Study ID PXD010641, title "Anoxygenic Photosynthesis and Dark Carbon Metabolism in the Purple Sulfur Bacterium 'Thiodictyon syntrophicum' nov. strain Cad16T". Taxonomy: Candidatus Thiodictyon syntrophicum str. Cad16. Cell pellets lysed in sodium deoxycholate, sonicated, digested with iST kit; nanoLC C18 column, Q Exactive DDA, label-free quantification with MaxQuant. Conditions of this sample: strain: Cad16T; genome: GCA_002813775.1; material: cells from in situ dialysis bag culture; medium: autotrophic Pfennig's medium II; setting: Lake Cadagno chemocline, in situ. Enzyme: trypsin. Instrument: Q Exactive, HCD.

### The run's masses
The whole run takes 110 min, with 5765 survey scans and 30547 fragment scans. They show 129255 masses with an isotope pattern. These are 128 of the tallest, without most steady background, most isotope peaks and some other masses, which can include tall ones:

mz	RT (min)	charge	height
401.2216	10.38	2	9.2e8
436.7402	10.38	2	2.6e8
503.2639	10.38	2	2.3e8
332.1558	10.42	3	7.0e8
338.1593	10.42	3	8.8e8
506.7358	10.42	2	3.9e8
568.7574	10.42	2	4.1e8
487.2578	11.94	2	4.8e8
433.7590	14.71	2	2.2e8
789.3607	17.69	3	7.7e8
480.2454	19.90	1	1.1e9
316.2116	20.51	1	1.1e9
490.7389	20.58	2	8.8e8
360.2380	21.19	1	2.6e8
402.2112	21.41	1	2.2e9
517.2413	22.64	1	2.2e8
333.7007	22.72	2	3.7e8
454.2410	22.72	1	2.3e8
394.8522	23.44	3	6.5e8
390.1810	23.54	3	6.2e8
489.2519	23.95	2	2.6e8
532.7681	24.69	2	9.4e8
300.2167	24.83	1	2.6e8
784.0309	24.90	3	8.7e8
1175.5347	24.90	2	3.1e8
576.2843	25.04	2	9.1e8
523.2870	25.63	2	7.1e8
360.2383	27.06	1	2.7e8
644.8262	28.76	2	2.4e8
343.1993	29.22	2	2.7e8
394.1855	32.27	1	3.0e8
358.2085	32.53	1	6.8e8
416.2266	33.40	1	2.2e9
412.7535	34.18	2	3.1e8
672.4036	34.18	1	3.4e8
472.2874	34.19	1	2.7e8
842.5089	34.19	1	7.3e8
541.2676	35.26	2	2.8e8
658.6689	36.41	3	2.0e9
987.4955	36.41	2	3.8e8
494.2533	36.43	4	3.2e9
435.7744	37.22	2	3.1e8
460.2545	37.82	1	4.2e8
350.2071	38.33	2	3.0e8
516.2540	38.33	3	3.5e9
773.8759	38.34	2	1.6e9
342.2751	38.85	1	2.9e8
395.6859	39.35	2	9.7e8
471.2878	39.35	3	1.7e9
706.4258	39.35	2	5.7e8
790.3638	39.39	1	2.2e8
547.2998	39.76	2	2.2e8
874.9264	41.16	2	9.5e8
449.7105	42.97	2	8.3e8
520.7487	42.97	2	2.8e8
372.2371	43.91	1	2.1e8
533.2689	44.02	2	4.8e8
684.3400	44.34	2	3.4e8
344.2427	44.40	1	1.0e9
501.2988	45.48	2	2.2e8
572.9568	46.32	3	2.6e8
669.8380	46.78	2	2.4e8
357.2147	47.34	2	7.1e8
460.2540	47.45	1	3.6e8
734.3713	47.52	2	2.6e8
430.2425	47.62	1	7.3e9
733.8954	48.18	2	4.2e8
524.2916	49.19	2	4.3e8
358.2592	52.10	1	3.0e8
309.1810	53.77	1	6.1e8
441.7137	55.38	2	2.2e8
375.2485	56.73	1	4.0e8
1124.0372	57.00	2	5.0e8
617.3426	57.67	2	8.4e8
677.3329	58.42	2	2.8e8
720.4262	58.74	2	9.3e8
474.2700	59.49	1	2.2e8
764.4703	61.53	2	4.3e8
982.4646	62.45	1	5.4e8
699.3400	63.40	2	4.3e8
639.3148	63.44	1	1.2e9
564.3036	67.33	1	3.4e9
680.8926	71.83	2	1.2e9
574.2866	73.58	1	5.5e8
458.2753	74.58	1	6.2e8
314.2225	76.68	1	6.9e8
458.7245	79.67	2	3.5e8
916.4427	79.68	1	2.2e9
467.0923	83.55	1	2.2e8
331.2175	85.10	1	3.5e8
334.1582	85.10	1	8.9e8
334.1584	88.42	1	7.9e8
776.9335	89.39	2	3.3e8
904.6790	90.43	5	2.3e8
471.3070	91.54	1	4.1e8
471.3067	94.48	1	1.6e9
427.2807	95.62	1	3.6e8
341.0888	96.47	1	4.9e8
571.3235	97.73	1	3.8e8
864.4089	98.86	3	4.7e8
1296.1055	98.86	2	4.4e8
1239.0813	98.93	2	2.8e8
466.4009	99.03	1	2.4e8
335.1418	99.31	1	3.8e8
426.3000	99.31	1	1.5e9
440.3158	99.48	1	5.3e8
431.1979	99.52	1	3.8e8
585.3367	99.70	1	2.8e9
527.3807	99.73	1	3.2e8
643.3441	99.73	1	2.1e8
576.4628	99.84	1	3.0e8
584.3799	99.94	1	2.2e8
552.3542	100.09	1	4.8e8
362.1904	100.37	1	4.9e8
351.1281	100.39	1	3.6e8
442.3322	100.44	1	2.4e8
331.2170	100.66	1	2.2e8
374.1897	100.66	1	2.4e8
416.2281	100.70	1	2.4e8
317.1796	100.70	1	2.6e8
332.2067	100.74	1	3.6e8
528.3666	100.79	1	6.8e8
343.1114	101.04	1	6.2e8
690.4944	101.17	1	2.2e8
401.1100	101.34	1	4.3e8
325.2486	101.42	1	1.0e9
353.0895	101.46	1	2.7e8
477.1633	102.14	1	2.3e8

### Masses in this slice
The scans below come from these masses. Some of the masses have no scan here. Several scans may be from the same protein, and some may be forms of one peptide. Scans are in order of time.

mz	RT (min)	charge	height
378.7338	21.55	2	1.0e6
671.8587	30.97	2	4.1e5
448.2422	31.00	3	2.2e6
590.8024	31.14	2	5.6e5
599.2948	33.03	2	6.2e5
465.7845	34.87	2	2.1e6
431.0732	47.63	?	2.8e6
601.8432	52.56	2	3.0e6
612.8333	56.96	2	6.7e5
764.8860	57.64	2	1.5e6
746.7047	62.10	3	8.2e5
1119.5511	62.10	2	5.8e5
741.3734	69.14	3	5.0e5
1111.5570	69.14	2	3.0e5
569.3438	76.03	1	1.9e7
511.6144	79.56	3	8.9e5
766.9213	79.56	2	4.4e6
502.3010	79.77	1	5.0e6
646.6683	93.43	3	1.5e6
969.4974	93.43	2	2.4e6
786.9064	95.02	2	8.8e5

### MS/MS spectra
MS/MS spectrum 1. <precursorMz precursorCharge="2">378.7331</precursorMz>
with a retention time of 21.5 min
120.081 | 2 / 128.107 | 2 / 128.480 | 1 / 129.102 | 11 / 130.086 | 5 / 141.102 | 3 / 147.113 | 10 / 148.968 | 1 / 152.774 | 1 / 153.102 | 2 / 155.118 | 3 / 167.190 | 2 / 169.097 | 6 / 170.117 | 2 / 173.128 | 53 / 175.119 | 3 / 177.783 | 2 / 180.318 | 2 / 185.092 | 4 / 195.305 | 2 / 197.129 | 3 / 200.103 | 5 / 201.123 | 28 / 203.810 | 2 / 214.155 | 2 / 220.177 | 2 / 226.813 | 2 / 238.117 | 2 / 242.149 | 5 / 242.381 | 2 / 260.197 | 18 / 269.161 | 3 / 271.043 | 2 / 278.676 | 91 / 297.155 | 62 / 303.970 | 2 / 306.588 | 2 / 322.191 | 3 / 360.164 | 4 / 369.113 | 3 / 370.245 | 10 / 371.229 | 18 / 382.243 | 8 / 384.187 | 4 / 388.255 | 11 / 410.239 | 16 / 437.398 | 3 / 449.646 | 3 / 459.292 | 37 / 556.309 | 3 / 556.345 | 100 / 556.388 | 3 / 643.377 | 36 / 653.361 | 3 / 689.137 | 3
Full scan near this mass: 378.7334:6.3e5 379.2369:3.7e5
Putative peptide: ISPAQLK
Chance of being right: 98%
Fragment annotation: 556.345 (y5); 278.676 (y5(2+)); 297.155 (int PAQ); 173.128 (a2); 459.292 (y4); 643.377 (y6); 201.123 (b2); 260.197 (y2); 371.229 (y3-NH3); 410.239 (int PAQL); 129.102 (y1-H2O); 388.255 (y3); 147.113 (y1); 370.245 (y3-H2O); 169.097 (int PA); 200.103 (int AQ); 130.086 (y1-NH3); 242.149 (int QL); 384.187 (int SPAQ); 185.092 (int SP); 322.191 (y6(2+)); 141.102 (int PA-CO); 214.155 (int QL-CO)

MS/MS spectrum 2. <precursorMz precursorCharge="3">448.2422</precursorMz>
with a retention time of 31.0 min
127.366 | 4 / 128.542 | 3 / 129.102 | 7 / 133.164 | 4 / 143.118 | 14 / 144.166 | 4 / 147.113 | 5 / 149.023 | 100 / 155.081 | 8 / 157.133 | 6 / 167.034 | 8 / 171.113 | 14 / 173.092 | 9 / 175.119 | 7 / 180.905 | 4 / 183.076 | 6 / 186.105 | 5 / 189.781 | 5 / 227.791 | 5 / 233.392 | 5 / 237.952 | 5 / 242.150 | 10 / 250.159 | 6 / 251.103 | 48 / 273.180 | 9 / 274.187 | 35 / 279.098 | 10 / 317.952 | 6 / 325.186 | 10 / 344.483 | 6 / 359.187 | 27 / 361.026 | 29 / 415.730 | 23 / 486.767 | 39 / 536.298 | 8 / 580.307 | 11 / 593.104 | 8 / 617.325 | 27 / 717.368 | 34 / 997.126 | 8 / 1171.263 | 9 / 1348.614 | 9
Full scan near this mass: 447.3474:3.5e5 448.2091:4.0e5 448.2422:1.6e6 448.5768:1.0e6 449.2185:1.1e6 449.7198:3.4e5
Putative peptide: EAAVAAIHQGFTK
Chance of being right: 99%
Fragment annotation: 486.767 (y9(2+)); 717.368 (y6); 359.187 (y6(2+)); 415.730 (y7(2+)); 580.307 (y5); 242.150 (int AAV); 173.092 (a2); 536.298 (y10(2+)); 129.102 (y1-H2O); 183.076 (b2-H2O); 147.113 (y1)

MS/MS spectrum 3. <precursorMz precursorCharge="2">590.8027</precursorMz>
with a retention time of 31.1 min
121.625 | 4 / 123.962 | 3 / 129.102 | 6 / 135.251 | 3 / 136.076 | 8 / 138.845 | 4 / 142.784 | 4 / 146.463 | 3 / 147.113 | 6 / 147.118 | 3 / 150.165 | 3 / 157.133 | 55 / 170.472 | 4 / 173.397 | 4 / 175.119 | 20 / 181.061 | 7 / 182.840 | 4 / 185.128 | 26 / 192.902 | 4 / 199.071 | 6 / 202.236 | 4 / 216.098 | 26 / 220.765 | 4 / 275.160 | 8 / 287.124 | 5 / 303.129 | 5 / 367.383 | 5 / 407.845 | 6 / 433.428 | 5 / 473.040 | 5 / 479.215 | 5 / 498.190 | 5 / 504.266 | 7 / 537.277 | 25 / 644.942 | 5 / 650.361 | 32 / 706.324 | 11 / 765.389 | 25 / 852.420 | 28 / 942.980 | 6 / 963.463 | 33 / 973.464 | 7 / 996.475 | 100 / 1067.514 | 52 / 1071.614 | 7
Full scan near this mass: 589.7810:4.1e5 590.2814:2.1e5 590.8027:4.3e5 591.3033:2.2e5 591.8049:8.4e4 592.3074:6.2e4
Putative peptide: IAGSSDLYQAR
Chance of being right: 99%
Fragment annotation: 996.475 (y9); 157.133 (a2); 1067.514 (y10); 650.361 (y5); 852.420 (y7); 185.128 (b2); 216.098 (int AGS); 765.389 (y6); 537.277 (y4); 175.119 (y1); 136.076 (imm Y); 479.215 (int SDLY); 303.129 (int AGSS)

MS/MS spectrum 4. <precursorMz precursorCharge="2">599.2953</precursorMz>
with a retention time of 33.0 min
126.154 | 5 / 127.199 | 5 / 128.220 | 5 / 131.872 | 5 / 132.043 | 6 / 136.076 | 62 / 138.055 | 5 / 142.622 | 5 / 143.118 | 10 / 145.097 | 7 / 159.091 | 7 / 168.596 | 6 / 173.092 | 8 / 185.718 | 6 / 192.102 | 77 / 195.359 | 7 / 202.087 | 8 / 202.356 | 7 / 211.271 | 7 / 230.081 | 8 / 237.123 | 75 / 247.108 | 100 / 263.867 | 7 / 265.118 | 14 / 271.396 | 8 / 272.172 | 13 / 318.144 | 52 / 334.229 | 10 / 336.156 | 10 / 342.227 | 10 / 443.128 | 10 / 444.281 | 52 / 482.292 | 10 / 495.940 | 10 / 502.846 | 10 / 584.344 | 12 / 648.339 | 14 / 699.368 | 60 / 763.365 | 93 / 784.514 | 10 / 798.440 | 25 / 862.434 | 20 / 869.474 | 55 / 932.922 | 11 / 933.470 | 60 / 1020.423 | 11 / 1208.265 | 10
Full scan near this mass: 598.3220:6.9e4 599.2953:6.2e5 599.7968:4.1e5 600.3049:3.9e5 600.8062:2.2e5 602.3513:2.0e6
Putative peptide: YTAVDGM[Oxidation]PSLK
Chance of being right: 99%
Fragment annotation: 247.108 (b2-H2O); 763.365 (y7); 237.123 (a2); 136.076 (imm Y); 699.368 (y7-CH4SO); 933.470 (y9); 869.474 (y9-CH4SO); 444.281 (y4); 318.144 (b3-H2O); 798.440 (y8-CH4SO); 862.434 (y8); 265.118 (b2); 648.339 (y6); 336.156 (b3); 173.092 (int TA); 145.097 (int TA-CO)

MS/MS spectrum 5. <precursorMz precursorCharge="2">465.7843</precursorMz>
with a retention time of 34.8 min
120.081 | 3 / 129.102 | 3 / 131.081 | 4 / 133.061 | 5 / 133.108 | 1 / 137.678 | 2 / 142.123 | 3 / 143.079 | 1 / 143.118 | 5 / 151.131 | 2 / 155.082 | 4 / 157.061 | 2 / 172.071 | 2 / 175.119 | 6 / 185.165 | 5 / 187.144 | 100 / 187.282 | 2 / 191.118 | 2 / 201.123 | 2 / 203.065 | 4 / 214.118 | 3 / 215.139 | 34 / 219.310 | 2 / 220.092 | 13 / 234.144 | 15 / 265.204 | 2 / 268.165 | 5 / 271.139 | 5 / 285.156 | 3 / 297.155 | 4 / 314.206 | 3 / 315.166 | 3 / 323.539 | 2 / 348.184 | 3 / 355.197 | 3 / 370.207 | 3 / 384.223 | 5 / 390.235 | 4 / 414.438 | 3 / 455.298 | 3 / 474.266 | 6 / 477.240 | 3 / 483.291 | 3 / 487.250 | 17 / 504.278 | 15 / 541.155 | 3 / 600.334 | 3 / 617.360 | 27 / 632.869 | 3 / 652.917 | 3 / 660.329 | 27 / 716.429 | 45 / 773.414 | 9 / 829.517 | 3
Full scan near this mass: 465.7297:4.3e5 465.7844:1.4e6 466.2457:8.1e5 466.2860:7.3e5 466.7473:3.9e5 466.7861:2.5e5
Putative peptide: TLVLNGVSK
Chance of being right: 99%
Fragment annotation: 187.144 (a2); 716.429 (y7); 215.139 (b2); 617.360 (y6); 487.250 (y5-NH3); 234.144 (y2); 504.278 (y5); 384.223 (int VLNG); 271.139 (int NGV); 390.235 (y4); 829.517 (y8); 285.156 (int LNG); 600.334 (y6-NH3); 314.206 (b3); 129.102 (y1-H2O); 172.071 (int NG)

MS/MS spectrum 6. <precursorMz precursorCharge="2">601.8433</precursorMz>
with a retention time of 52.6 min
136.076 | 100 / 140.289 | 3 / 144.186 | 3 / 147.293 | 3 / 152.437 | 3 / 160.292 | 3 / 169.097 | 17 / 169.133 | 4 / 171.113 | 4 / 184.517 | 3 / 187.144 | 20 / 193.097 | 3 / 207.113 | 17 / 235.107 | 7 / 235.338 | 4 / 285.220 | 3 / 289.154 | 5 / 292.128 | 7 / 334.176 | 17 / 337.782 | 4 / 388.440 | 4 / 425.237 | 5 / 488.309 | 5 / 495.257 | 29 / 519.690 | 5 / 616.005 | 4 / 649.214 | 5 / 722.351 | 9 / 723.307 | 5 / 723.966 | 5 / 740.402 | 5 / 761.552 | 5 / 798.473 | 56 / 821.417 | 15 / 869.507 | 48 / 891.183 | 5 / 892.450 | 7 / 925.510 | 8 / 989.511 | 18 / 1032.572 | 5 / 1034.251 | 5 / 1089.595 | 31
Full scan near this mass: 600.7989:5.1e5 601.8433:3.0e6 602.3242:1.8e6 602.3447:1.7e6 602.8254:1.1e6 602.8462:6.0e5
Putative peptide: IGYAGGPVEVIK
Chance of being right: 90%
Fragment annotation: 136.076 (imm Y); 798.473 (y8); 869.507 (y9); 1089.595 (y11); 207.113 (int YA-CO); 334.176 (b3); 292.128 (int GYA); 235.107 (int YA); 1032.572 (y10); 425.237 (int PVEV); 488.309 (y4); 171.113 (b2)

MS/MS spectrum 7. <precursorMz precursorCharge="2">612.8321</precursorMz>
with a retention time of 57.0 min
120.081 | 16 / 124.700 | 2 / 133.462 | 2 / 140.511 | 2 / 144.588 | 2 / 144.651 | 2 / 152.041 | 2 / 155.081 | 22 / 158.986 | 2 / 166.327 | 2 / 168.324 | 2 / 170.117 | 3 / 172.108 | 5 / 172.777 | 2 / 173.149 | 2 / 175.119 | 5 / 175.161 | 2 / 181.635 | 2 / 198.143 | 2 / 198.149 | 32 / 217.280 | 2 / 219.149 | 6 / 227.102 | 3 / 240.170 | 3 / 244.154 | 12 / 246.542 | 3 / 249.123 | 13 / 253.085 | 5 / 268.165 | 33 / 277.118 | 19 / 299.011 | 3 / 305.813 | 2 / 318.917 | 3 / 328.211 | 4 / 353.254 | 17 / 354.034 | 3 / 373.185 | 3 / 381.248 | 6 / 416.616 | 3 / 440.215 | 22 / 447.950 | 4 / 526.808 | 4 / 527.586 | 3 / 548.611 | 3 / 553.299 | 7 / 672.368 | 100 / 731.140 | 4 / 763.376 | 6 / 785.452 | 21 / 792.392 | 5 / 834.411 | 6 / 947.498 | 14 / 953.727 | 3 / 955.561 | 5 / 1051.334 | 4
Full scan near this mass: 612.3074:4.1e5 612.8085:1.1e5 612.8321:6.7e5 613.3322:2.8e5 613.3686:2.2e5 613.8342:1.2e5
Putative peptide: GDPGLIPEVATR
Chance of being right: 90%
Fragment annotation: 672.368 (y6); 268.165 (int PGL); 440.215 (b5); 785.452 (y7); 553.299 (b6); 381.248 (int PGLI); 175.119 (y1); 955.561 (y9); 526.808 (y10(2+))

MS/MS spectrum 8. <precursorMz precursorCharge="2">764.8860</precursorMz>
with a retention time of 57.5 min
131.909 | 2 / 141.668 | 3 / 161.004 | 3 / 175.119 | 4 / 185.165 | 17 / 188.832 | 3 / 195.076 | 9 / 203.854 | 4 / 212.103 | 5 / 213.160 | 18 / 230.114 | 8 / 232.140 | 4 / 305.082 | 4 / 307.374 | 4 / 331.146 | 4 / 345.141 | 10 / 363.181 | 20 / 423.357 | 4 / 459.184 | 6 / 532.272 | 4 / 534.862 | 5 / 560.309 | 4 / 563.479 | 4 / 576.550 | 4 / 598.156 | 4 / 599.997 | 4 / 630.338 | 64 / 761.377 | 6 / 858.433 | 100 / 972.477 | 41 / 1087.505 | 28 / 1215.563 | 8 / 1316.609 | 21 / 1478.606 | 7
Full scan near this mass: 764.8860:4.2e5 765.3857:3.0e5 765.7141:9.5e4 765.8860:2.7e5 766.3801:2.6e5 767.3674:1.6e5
Putative peptide: VLTQDNPMPAVMGR
Chance of being right: 99%
Fragment annotation: 858.433 (y8); 630.338 (y6); 972.477 (y9); 1087.505 (y10); 1316.609 (y12); 363.181 (y3); 213.160 (b2); 185.165 (a2); 345.141 (int TQD); 1215.563 (y11); 230.114 (int TQ); 459.184 (int TQDN); 761.377 (y7); 212.103 (int NP); 232.140 (y2); 175.119 (y1)

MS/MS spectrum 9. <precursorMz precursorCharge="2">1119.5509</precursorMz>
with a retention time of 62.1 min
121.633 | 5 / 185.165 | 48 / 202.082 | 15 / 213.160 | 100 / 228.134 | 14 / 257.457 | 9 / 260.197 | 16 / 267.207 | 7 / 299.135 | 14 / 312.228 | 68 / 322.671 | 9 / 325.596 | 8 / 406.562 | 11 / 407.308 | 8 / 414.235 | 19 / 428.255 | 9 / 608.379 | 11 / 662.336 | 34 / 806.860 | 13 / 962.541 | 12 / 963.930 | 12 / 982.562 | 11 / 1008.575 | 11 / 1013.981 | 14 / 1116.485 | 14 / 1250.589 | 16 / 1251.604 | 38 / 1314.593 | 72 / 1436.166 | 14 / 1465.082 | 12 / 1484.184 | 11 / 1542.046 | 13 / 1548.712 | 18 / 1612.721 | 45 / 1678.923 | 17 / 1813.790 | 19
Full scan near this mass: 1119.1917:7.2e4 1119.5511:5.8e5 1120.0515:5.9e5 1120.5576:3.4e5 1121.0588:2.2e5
Putative peptide: LVVINSPSNPTGM[Oxidation]SYSADELK
Chance of being right: 90%
Fragment annotation: 213.160 (b2); 1314.593 (y12); 312.228 (b3); 185.165 (a2); 1612.721 (y15); 662.336 (y6); 1813.790 (y17); 414.235 (int VINS); 1548.712 (y15-CH4SO); 260.197 (y2); 1250.589 (y12-CH4SO); 202.082 (int NS); 1116.485 (y10); 228.134 (int IN); 299.135 (int NSP); 806.860 (y15(2+)); 608.379 (b6-H2O)

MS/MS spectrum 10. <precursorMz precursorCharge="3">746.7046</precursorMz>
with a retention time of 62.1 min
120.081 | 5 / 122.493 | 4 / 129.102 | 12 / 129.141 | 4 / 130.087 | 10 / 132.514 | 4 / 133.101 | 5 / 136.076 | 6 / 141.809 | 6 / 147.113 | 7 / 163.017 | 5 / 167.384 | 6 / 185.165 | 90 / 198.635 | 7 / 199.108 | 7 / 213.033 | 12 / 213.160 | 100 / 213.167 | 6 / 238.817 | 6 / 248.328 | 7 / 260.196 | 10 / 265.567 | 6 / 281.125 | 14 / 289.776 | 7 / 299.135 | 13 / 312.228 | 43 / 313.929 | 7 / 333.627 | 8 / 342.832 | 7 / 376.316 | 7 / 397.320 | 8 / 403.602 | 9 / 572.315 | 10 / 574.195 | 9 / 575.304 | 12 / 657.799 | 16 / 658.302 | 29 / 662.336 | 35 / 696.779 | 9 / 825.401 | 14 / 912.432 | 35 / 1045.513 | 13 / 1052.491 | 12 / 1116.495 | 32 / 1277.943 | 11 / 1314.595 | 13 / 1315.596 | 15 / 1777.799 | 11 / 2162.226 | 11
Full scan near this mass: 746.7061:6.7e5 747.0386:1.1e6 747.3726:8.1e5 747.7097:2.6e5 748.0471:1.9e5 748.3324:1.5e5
The same neutral mass as scan 9, at another charge and at about the same time. Shared peaks include scan 9's b2, b3, y2, y6, y10 and y12.
Putative peptide: LVVINSPSNPTGM[Oxidation]SYSADELK
Chance of being right: 99%
Fragment annotation: 213.160 (b2); 185.165 (a2); 312.228 (b3); 912.432 (y8); 662.336 (y6); 1116.495 (y10); 657.799 (y12(2+)); 1315.596 (y12 M+1); 281.125 (int NSP-H2O); 825.401 (y7); 1314.595 (y12); 299.135 (int NSP); 575.304 (y5); 129.102 (y1-H2O); 1052.491 (y10-CH4SO); 260.196 (y2); 130.087 (y1-NH3); 147.113 (y1); 199.108 (int PT); 136.076 (imm Y)

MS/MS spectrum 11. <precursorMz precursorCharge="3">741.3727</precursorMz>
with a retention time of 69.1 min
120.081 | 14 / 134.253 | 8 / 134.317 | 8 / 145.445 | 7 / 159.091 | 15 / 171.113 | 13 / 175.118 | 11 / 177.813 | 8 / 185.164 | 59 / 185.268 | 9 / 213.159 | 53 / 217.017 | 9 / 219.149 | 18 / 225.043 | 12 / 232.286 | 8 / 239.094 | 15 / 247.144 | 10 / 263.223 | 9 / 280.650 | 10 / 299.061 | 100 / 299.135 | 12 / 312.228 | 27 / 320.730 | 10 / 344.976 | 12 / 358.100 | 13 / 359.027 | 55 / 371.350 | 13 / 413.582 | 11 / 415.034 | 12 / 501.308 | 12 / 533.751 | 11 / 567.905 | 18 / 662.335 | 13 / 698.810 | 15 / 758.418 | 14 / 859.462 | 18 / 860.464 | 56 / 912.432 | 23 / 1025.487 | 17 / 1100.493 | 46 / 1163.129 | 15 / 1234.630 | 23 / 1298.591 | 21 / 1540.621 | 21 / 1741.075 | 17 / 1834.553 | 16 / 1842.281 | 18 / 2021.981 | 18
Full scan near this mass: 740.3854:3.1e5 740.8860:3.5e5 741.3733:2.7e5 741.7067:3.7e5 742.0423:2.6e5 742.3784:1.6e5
Against scan 9, this peptide measures about 15.99 Da lighter. The peaks in common include scan 9's b2, b3 and y6. Shifted by that mass: scan 9's y10 to 1100.493, y12 to 1298.591.
Putative peptide: LVVINSPSNPTGMSYSADELK
Chance of being right: 90%
Fragment annotation: 185.164 (a2); 213.159 (b2); 1100.493 (y10); 312.228 (b3); 912.432 (y8); 1298.591 (y12); 662.335 (y6); 299.135 (int NSP)

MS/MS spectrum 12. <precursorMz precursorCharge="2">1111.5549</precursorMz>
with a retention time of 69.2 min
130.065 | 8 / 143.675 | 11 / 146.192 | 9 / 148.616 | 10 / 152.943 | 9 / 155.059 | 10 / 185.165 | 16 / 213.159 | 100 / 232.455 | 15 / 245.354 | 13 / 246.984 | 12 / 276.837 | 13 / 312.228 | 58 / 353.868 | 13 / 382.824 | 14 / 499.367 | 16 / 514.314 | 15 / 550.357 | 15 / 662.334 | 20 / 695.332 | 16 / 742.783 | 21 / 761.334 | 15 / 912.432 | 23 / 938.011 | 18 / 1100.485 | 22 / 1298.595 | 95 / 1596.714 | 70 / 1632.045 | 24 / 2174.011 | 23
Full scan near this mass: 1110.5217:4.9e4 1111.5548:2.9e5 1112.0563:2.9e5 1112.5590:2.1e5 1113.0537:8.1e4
The same neutral mass as scan 11, in a different charge state and at about the same time. Shared peaks include scan 11's b2, b3, y6, y8, y10 and y12.
Putative peptide: LVVINSPSNPTGMSYSADELK
Chance of being right: 90%
Fragment annotation: 213.159 (b2); 1298.595 (y12); 1596.714 (y15); 312.228 (b3); 912.432 (y8); 1100.485 (y10); 662.334 (y6); 185.165 (a2)

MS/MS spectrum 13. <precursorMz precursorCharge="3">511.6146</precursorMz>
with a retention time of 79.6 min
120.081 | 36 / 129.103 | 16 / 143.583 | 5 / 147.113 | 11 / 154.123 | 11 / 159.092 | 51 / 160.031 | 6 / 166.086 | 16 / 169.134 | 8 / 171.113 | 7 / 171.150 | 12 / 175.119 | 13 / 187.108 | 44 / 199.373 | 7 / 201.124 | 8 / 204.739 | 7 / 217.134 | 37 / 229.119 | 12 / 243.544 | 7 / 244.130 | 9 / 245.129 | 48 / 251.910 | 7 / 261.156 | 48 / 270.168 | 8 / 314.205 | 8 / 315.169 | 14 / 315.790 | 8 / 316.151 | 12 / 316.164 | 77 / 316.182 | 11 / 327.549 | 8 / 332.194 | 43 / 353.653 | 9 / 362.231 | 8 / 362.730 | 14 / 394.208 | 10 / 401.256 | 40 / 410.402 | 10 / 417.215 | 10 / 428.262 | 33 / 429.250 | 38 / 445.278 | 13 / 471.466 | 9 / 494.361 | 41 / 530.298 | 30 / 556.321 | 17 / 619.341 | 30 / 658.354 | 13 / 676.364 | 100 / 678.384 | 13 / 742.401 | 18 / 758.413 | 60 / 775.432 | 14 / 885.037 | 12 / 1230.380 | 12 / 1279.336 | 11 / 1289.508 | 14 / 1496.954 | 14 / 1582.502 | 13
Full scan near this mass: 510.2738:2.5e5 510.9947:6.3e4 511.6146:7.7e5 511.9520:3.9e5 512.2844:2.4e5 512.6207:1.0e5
Putative peptide: PFAITLDVGSSLANK
Chance of being right: 99%
Fragment annotation: 676.364 (y7); 316.164 (b3); 758.413 (b7); 261.156 (y2); 245.129 (b2); 332.194 (y3); 401.256 (a4); 429.250 (b4); 217.134 (a2); 120.081 (imm F); 530.298 (b5); 619.341 (y6); 129.103 (y1-H2O); 775.432 (y8); 315.169 (y3-NH3); 445.278 (y4); 658.354 (y7-H2O); 229.119 (int LD); 147.113 (y1); 244.130 (y2-NH3); 201.124 (int SL)

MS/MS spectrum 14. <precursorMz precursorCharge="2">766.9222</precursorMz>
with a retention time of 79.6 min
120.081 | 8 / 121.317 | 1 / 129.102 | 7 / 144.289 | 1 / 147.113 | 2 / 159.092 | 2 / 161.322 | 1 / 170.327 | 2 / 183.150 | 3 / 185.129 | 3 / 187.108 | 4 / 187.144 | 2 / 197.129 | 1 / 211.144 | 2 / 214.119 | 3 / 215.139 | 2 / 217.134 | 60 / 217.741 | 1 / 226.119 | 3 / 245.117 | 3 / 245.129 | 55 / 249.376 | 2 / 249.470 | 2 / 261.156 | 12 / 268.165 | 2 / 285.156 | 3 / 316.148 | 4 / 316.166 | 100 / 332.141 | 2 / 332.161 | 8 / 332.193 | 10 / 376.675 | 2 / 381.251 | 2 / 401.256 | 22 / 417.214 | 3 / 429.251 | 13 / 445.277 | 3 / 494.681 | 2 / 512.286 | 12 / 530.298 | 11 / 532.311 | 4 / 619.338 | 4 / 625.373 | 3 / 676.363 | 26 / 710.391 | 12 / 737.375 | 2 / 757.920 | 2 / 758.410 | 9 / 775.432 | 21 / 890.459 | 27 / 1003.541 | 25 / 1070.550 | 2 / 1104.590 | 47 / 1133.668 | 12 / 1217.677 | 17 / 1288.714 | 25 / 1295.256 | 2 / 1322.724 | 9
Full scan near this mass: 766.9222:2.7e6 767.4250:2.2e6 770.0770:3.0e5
The same neutral mass as scan 13, in a different charge state and at about the same time. Recurring here: that scan's b7, y1, y2, y3, y4, y6, y7 and y8.
Putative peptide: PFAITLDVGSSLANK
Chance of being right: 99%
Fragment annotation: 316.166 (b3); 217.134 (a2); 245.129 (b2); 1104.590 (y11); 890.459 (y9); 676.363 (y7); 1003.541 (y10); 1288.714 (y13); 401.256 (a4); 775.432 (y8); 1217.677 (y12); 429.251 (b4); 512.286 (b5-H2O); 261.156 (y2); 530.298 (b5); 332.193 (y3); 758.410 (b7); 120.081 (imm F); 129.102 (y1-H2O); 619.338 (y6); 532.311 (y5); 445.277 (y4); 625.373 (b6-H2O); 185.129 (int AI); 1070.550 (b11-H2O); 215.139 (int IT); 757.920 (p-H2O(2+)); 187.144 (int IT-CO); 147.113 (y1); 197.129 (int IT-H2O)

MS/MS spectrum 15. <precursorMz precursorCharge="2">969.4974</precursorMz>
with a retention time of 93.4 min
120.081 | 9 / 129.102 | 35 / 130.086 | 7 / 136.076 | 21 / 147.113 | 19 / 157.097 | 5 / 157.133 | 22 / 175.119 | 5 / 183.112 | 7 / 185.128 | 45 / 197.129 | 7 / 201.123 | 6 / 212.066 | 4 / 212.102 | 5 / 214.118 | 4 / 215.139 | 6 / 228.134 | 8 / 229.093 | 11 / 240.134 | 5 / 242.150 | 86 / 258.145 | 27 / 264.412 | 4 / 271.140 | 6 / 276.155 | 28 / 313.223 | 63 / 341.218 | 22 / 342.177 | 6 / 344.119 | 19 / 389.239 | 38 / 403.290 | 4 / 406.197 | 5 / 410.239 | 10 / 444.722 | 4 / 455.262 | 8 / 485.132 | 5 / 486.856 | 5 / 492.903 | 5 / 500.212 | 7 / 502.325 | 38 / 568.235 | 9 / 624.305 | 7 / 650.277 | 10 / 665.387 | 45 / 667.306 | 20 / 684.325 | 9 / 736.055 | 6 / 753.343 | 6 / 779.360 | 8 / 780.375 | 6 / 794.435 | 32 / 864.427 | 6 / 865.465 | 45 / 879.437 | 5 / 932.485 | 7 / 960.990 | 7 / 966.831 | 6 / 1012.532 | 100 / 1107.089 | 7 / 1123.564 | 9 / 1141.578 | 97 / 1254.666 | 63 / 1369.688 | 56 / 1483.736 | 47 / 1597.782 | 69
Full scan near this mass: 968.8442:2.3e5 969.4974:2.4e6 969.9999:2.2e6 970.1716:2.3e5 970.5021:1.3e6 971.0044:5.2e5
Putative peptide: LAGVNNDLEFAEYLLEK
Chance of being right: 99%
Fragment annotation: 1012.532 (y8); 1141.578 (y9); 242.150 (b3); 1597.782 (y13); 1254.666 (y10); 313.223 (a4); 1369.688 (y11); 1483.736 (y12); 665.387 (y5); 185.128 (b2); 865.465 (y7); 502.325 (y4); 389.239 (y3); 129.102 (y1-H2O); 794.435 (y6); 276.155 (y2); 258.145 (y2-H2O); 341.218 (b4); 157.133 (a2); 136.076 (imm Y); 667.306 (b7-NH3); 344.119 (int NND); 147.113 (y1); 229.093 (int NN); 120.081 (imm F); 1123.564 (y9-H2O); 684.325 (b7); 228.134 (int AGV); 455.262 (b5); 960.990 (p-NH3(2+)); 130.086 (y1-NH3); 271.140 (int GVN); 342.177 (int AGVN); 406.197 (int EYL); 157.097 (int GV); 214.118 (int VN)

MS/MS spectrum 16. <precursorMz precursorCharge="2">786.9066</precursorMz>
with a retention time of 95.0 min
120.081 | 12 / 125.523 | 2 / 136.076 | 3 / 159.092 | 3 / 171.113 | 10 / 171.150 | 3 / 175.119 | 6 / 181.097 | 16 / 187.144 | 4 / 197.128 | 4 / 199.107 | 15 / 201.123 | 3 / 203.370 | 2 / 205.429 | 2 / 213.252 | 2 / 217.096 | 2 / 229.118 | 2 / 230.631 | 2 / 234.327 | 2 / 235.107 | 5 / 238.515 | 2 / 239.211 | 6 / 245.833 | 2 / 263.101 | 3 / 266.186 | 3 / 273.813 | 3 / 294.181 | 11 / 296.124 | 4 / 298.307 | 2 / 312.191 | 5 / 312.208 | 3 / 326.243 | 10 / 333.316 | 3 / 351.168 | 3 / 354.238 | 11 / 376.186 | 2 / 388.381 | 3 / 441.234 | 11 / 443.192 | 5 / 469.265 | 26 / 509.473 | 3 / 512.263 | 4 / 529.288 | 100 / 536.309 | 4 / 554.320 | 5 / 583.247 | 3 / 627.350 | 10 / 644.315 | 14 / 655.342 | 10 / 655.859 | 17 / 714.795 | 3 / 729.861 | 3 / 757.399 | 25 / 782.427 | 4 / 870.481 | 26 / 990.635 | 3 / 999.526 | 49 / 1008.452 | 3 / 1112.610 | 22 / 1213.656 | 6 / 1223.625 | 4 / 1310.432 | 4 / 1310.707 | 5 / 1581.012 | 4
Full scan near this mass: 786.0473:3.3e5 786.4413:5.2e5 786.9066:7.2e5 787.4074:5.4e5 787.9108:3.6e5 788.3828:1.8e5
Putative peptide: FDPTIELLDPWAR
Chance of being right: 99%
Fragment annotation: 529.288 (y4); 999.526 (y8); 870.481 (y7); 757.399 (y6); 1112.610 (y9); 655.859 (y11(2+)); 181.097 (int PT-H2O); 199.107 (int PT); 644.315 (y5); 120.081 (imm F); 441.234 (int PTIE); 294.181 (int PTI-H2O); 171.113 (int PT-CO); 175.119 (y1); 1213.656 (y10); 554.320 (int PTIEL); 235.107 (a2); 1310.707 (y11); 443.192 (b4-H2O); 312.191 (int PTI); 512.263 (y4-NH3); 263.101 (b2); 201.123 (int LD-CO); 159.092 (imm W); 229.118 (int LD)

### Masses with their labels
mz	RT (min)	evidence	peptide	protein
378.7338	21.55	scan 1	ISPAQLK	Aminotransferase (A0A2K8UB22)
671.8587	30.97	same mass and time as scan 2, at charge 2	EAAVAAIHQGFTK	Aminotransferase (A0A2K8UB22)
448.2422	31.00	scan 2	EAAVAAIHQGFTK	Aminotransferase (A0A2K8UB22)
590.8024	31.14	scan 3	IAGSSDLYQAR	a variant or close relative of Glycogen debranching enzyme GlgX (A0A2K8UCK0)
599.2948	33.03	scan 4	YTAVDGM[Oxidation]PSLK	Aminotransferase (A0A2K8UB22)
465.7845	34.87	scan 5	TLVLNGVSK	Aminotransferase (A0A2K8UB22)
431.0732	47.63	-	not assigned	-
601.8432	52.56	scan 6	IGYAGGPVEVIK	Aminotransferase (A0A2K8UB22)
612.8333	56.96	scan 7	GDPGLIPEVATR	Glycogen debranching enzyme GlgX (A0A2K8UCK0)
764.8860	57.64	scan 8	VLTQDNPMPAVMGR	Glutamate synthase (A0A2K8U5A5)
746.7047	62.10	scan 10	LVVINSPSNPTGM[Oxidation]SYSADELK	Aminotransferase (A0A2K8UB22)
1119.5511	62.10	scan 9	LVVINSPSNPTGM[Oxidation]SYSADELK	Aminotransferase (A0A2K8UB22)
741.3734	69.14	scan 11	LVVINSPSNPTGMSYSADELK	Aminotransferase (A0A2K8UB22)
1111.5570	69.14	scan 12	LVVINSPSNPTGMSYSADELK	Aminotransferase (A0A2K8UB22)
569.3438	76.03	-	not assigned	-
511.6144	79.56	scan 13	PFAITLDVGSSLANK	Glutamate synthase (A0A2K8U5A5)
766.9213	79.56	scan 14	PFAITLDVGSSLANK	Glutamate synthase (A0A2K8U5A5)
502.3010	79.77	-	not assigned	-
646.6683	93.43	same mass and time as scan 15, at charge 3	LAGVNNDLEFAEYLLEK	Aminotransferase (A0A2K8UB22)
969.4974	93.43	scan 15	LAGVNNDLEFAEYLLEK	Aminotransferase (A0A2K8UB22)
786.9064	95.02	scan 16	FDPTIELLDPWAR	Glycogen debranching enzyme GlgX (A0A2K8UCK0)

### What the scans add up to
- Scans 1, 2, 4, 5, 6, 9, 10, 11, 12 and 15: 7 peptides of Aminotransferase (THSYN_18730, A0A2K8UB22, Candidatus Thiodictyon). These scans cover residues 52-75, 153-159, 168-188, 232-240, 249-260 and 338-354 of its 394 residues.
- Scans 3, 7 and 16: 3 peptides of Glycogen debranching enzyme GlgX (THSYN_21510, A0A2K8UCK0, Candidatus Thiodictyon) or of its close relatives.
- Scans 8, 13 and 14: 2 peptides of Glutamate synthase (THSYN_07090, A0A2K8U5A5, Candidatus Thiodictyon). These scans cover residues 4-18 and 64-77 of its 542 residues.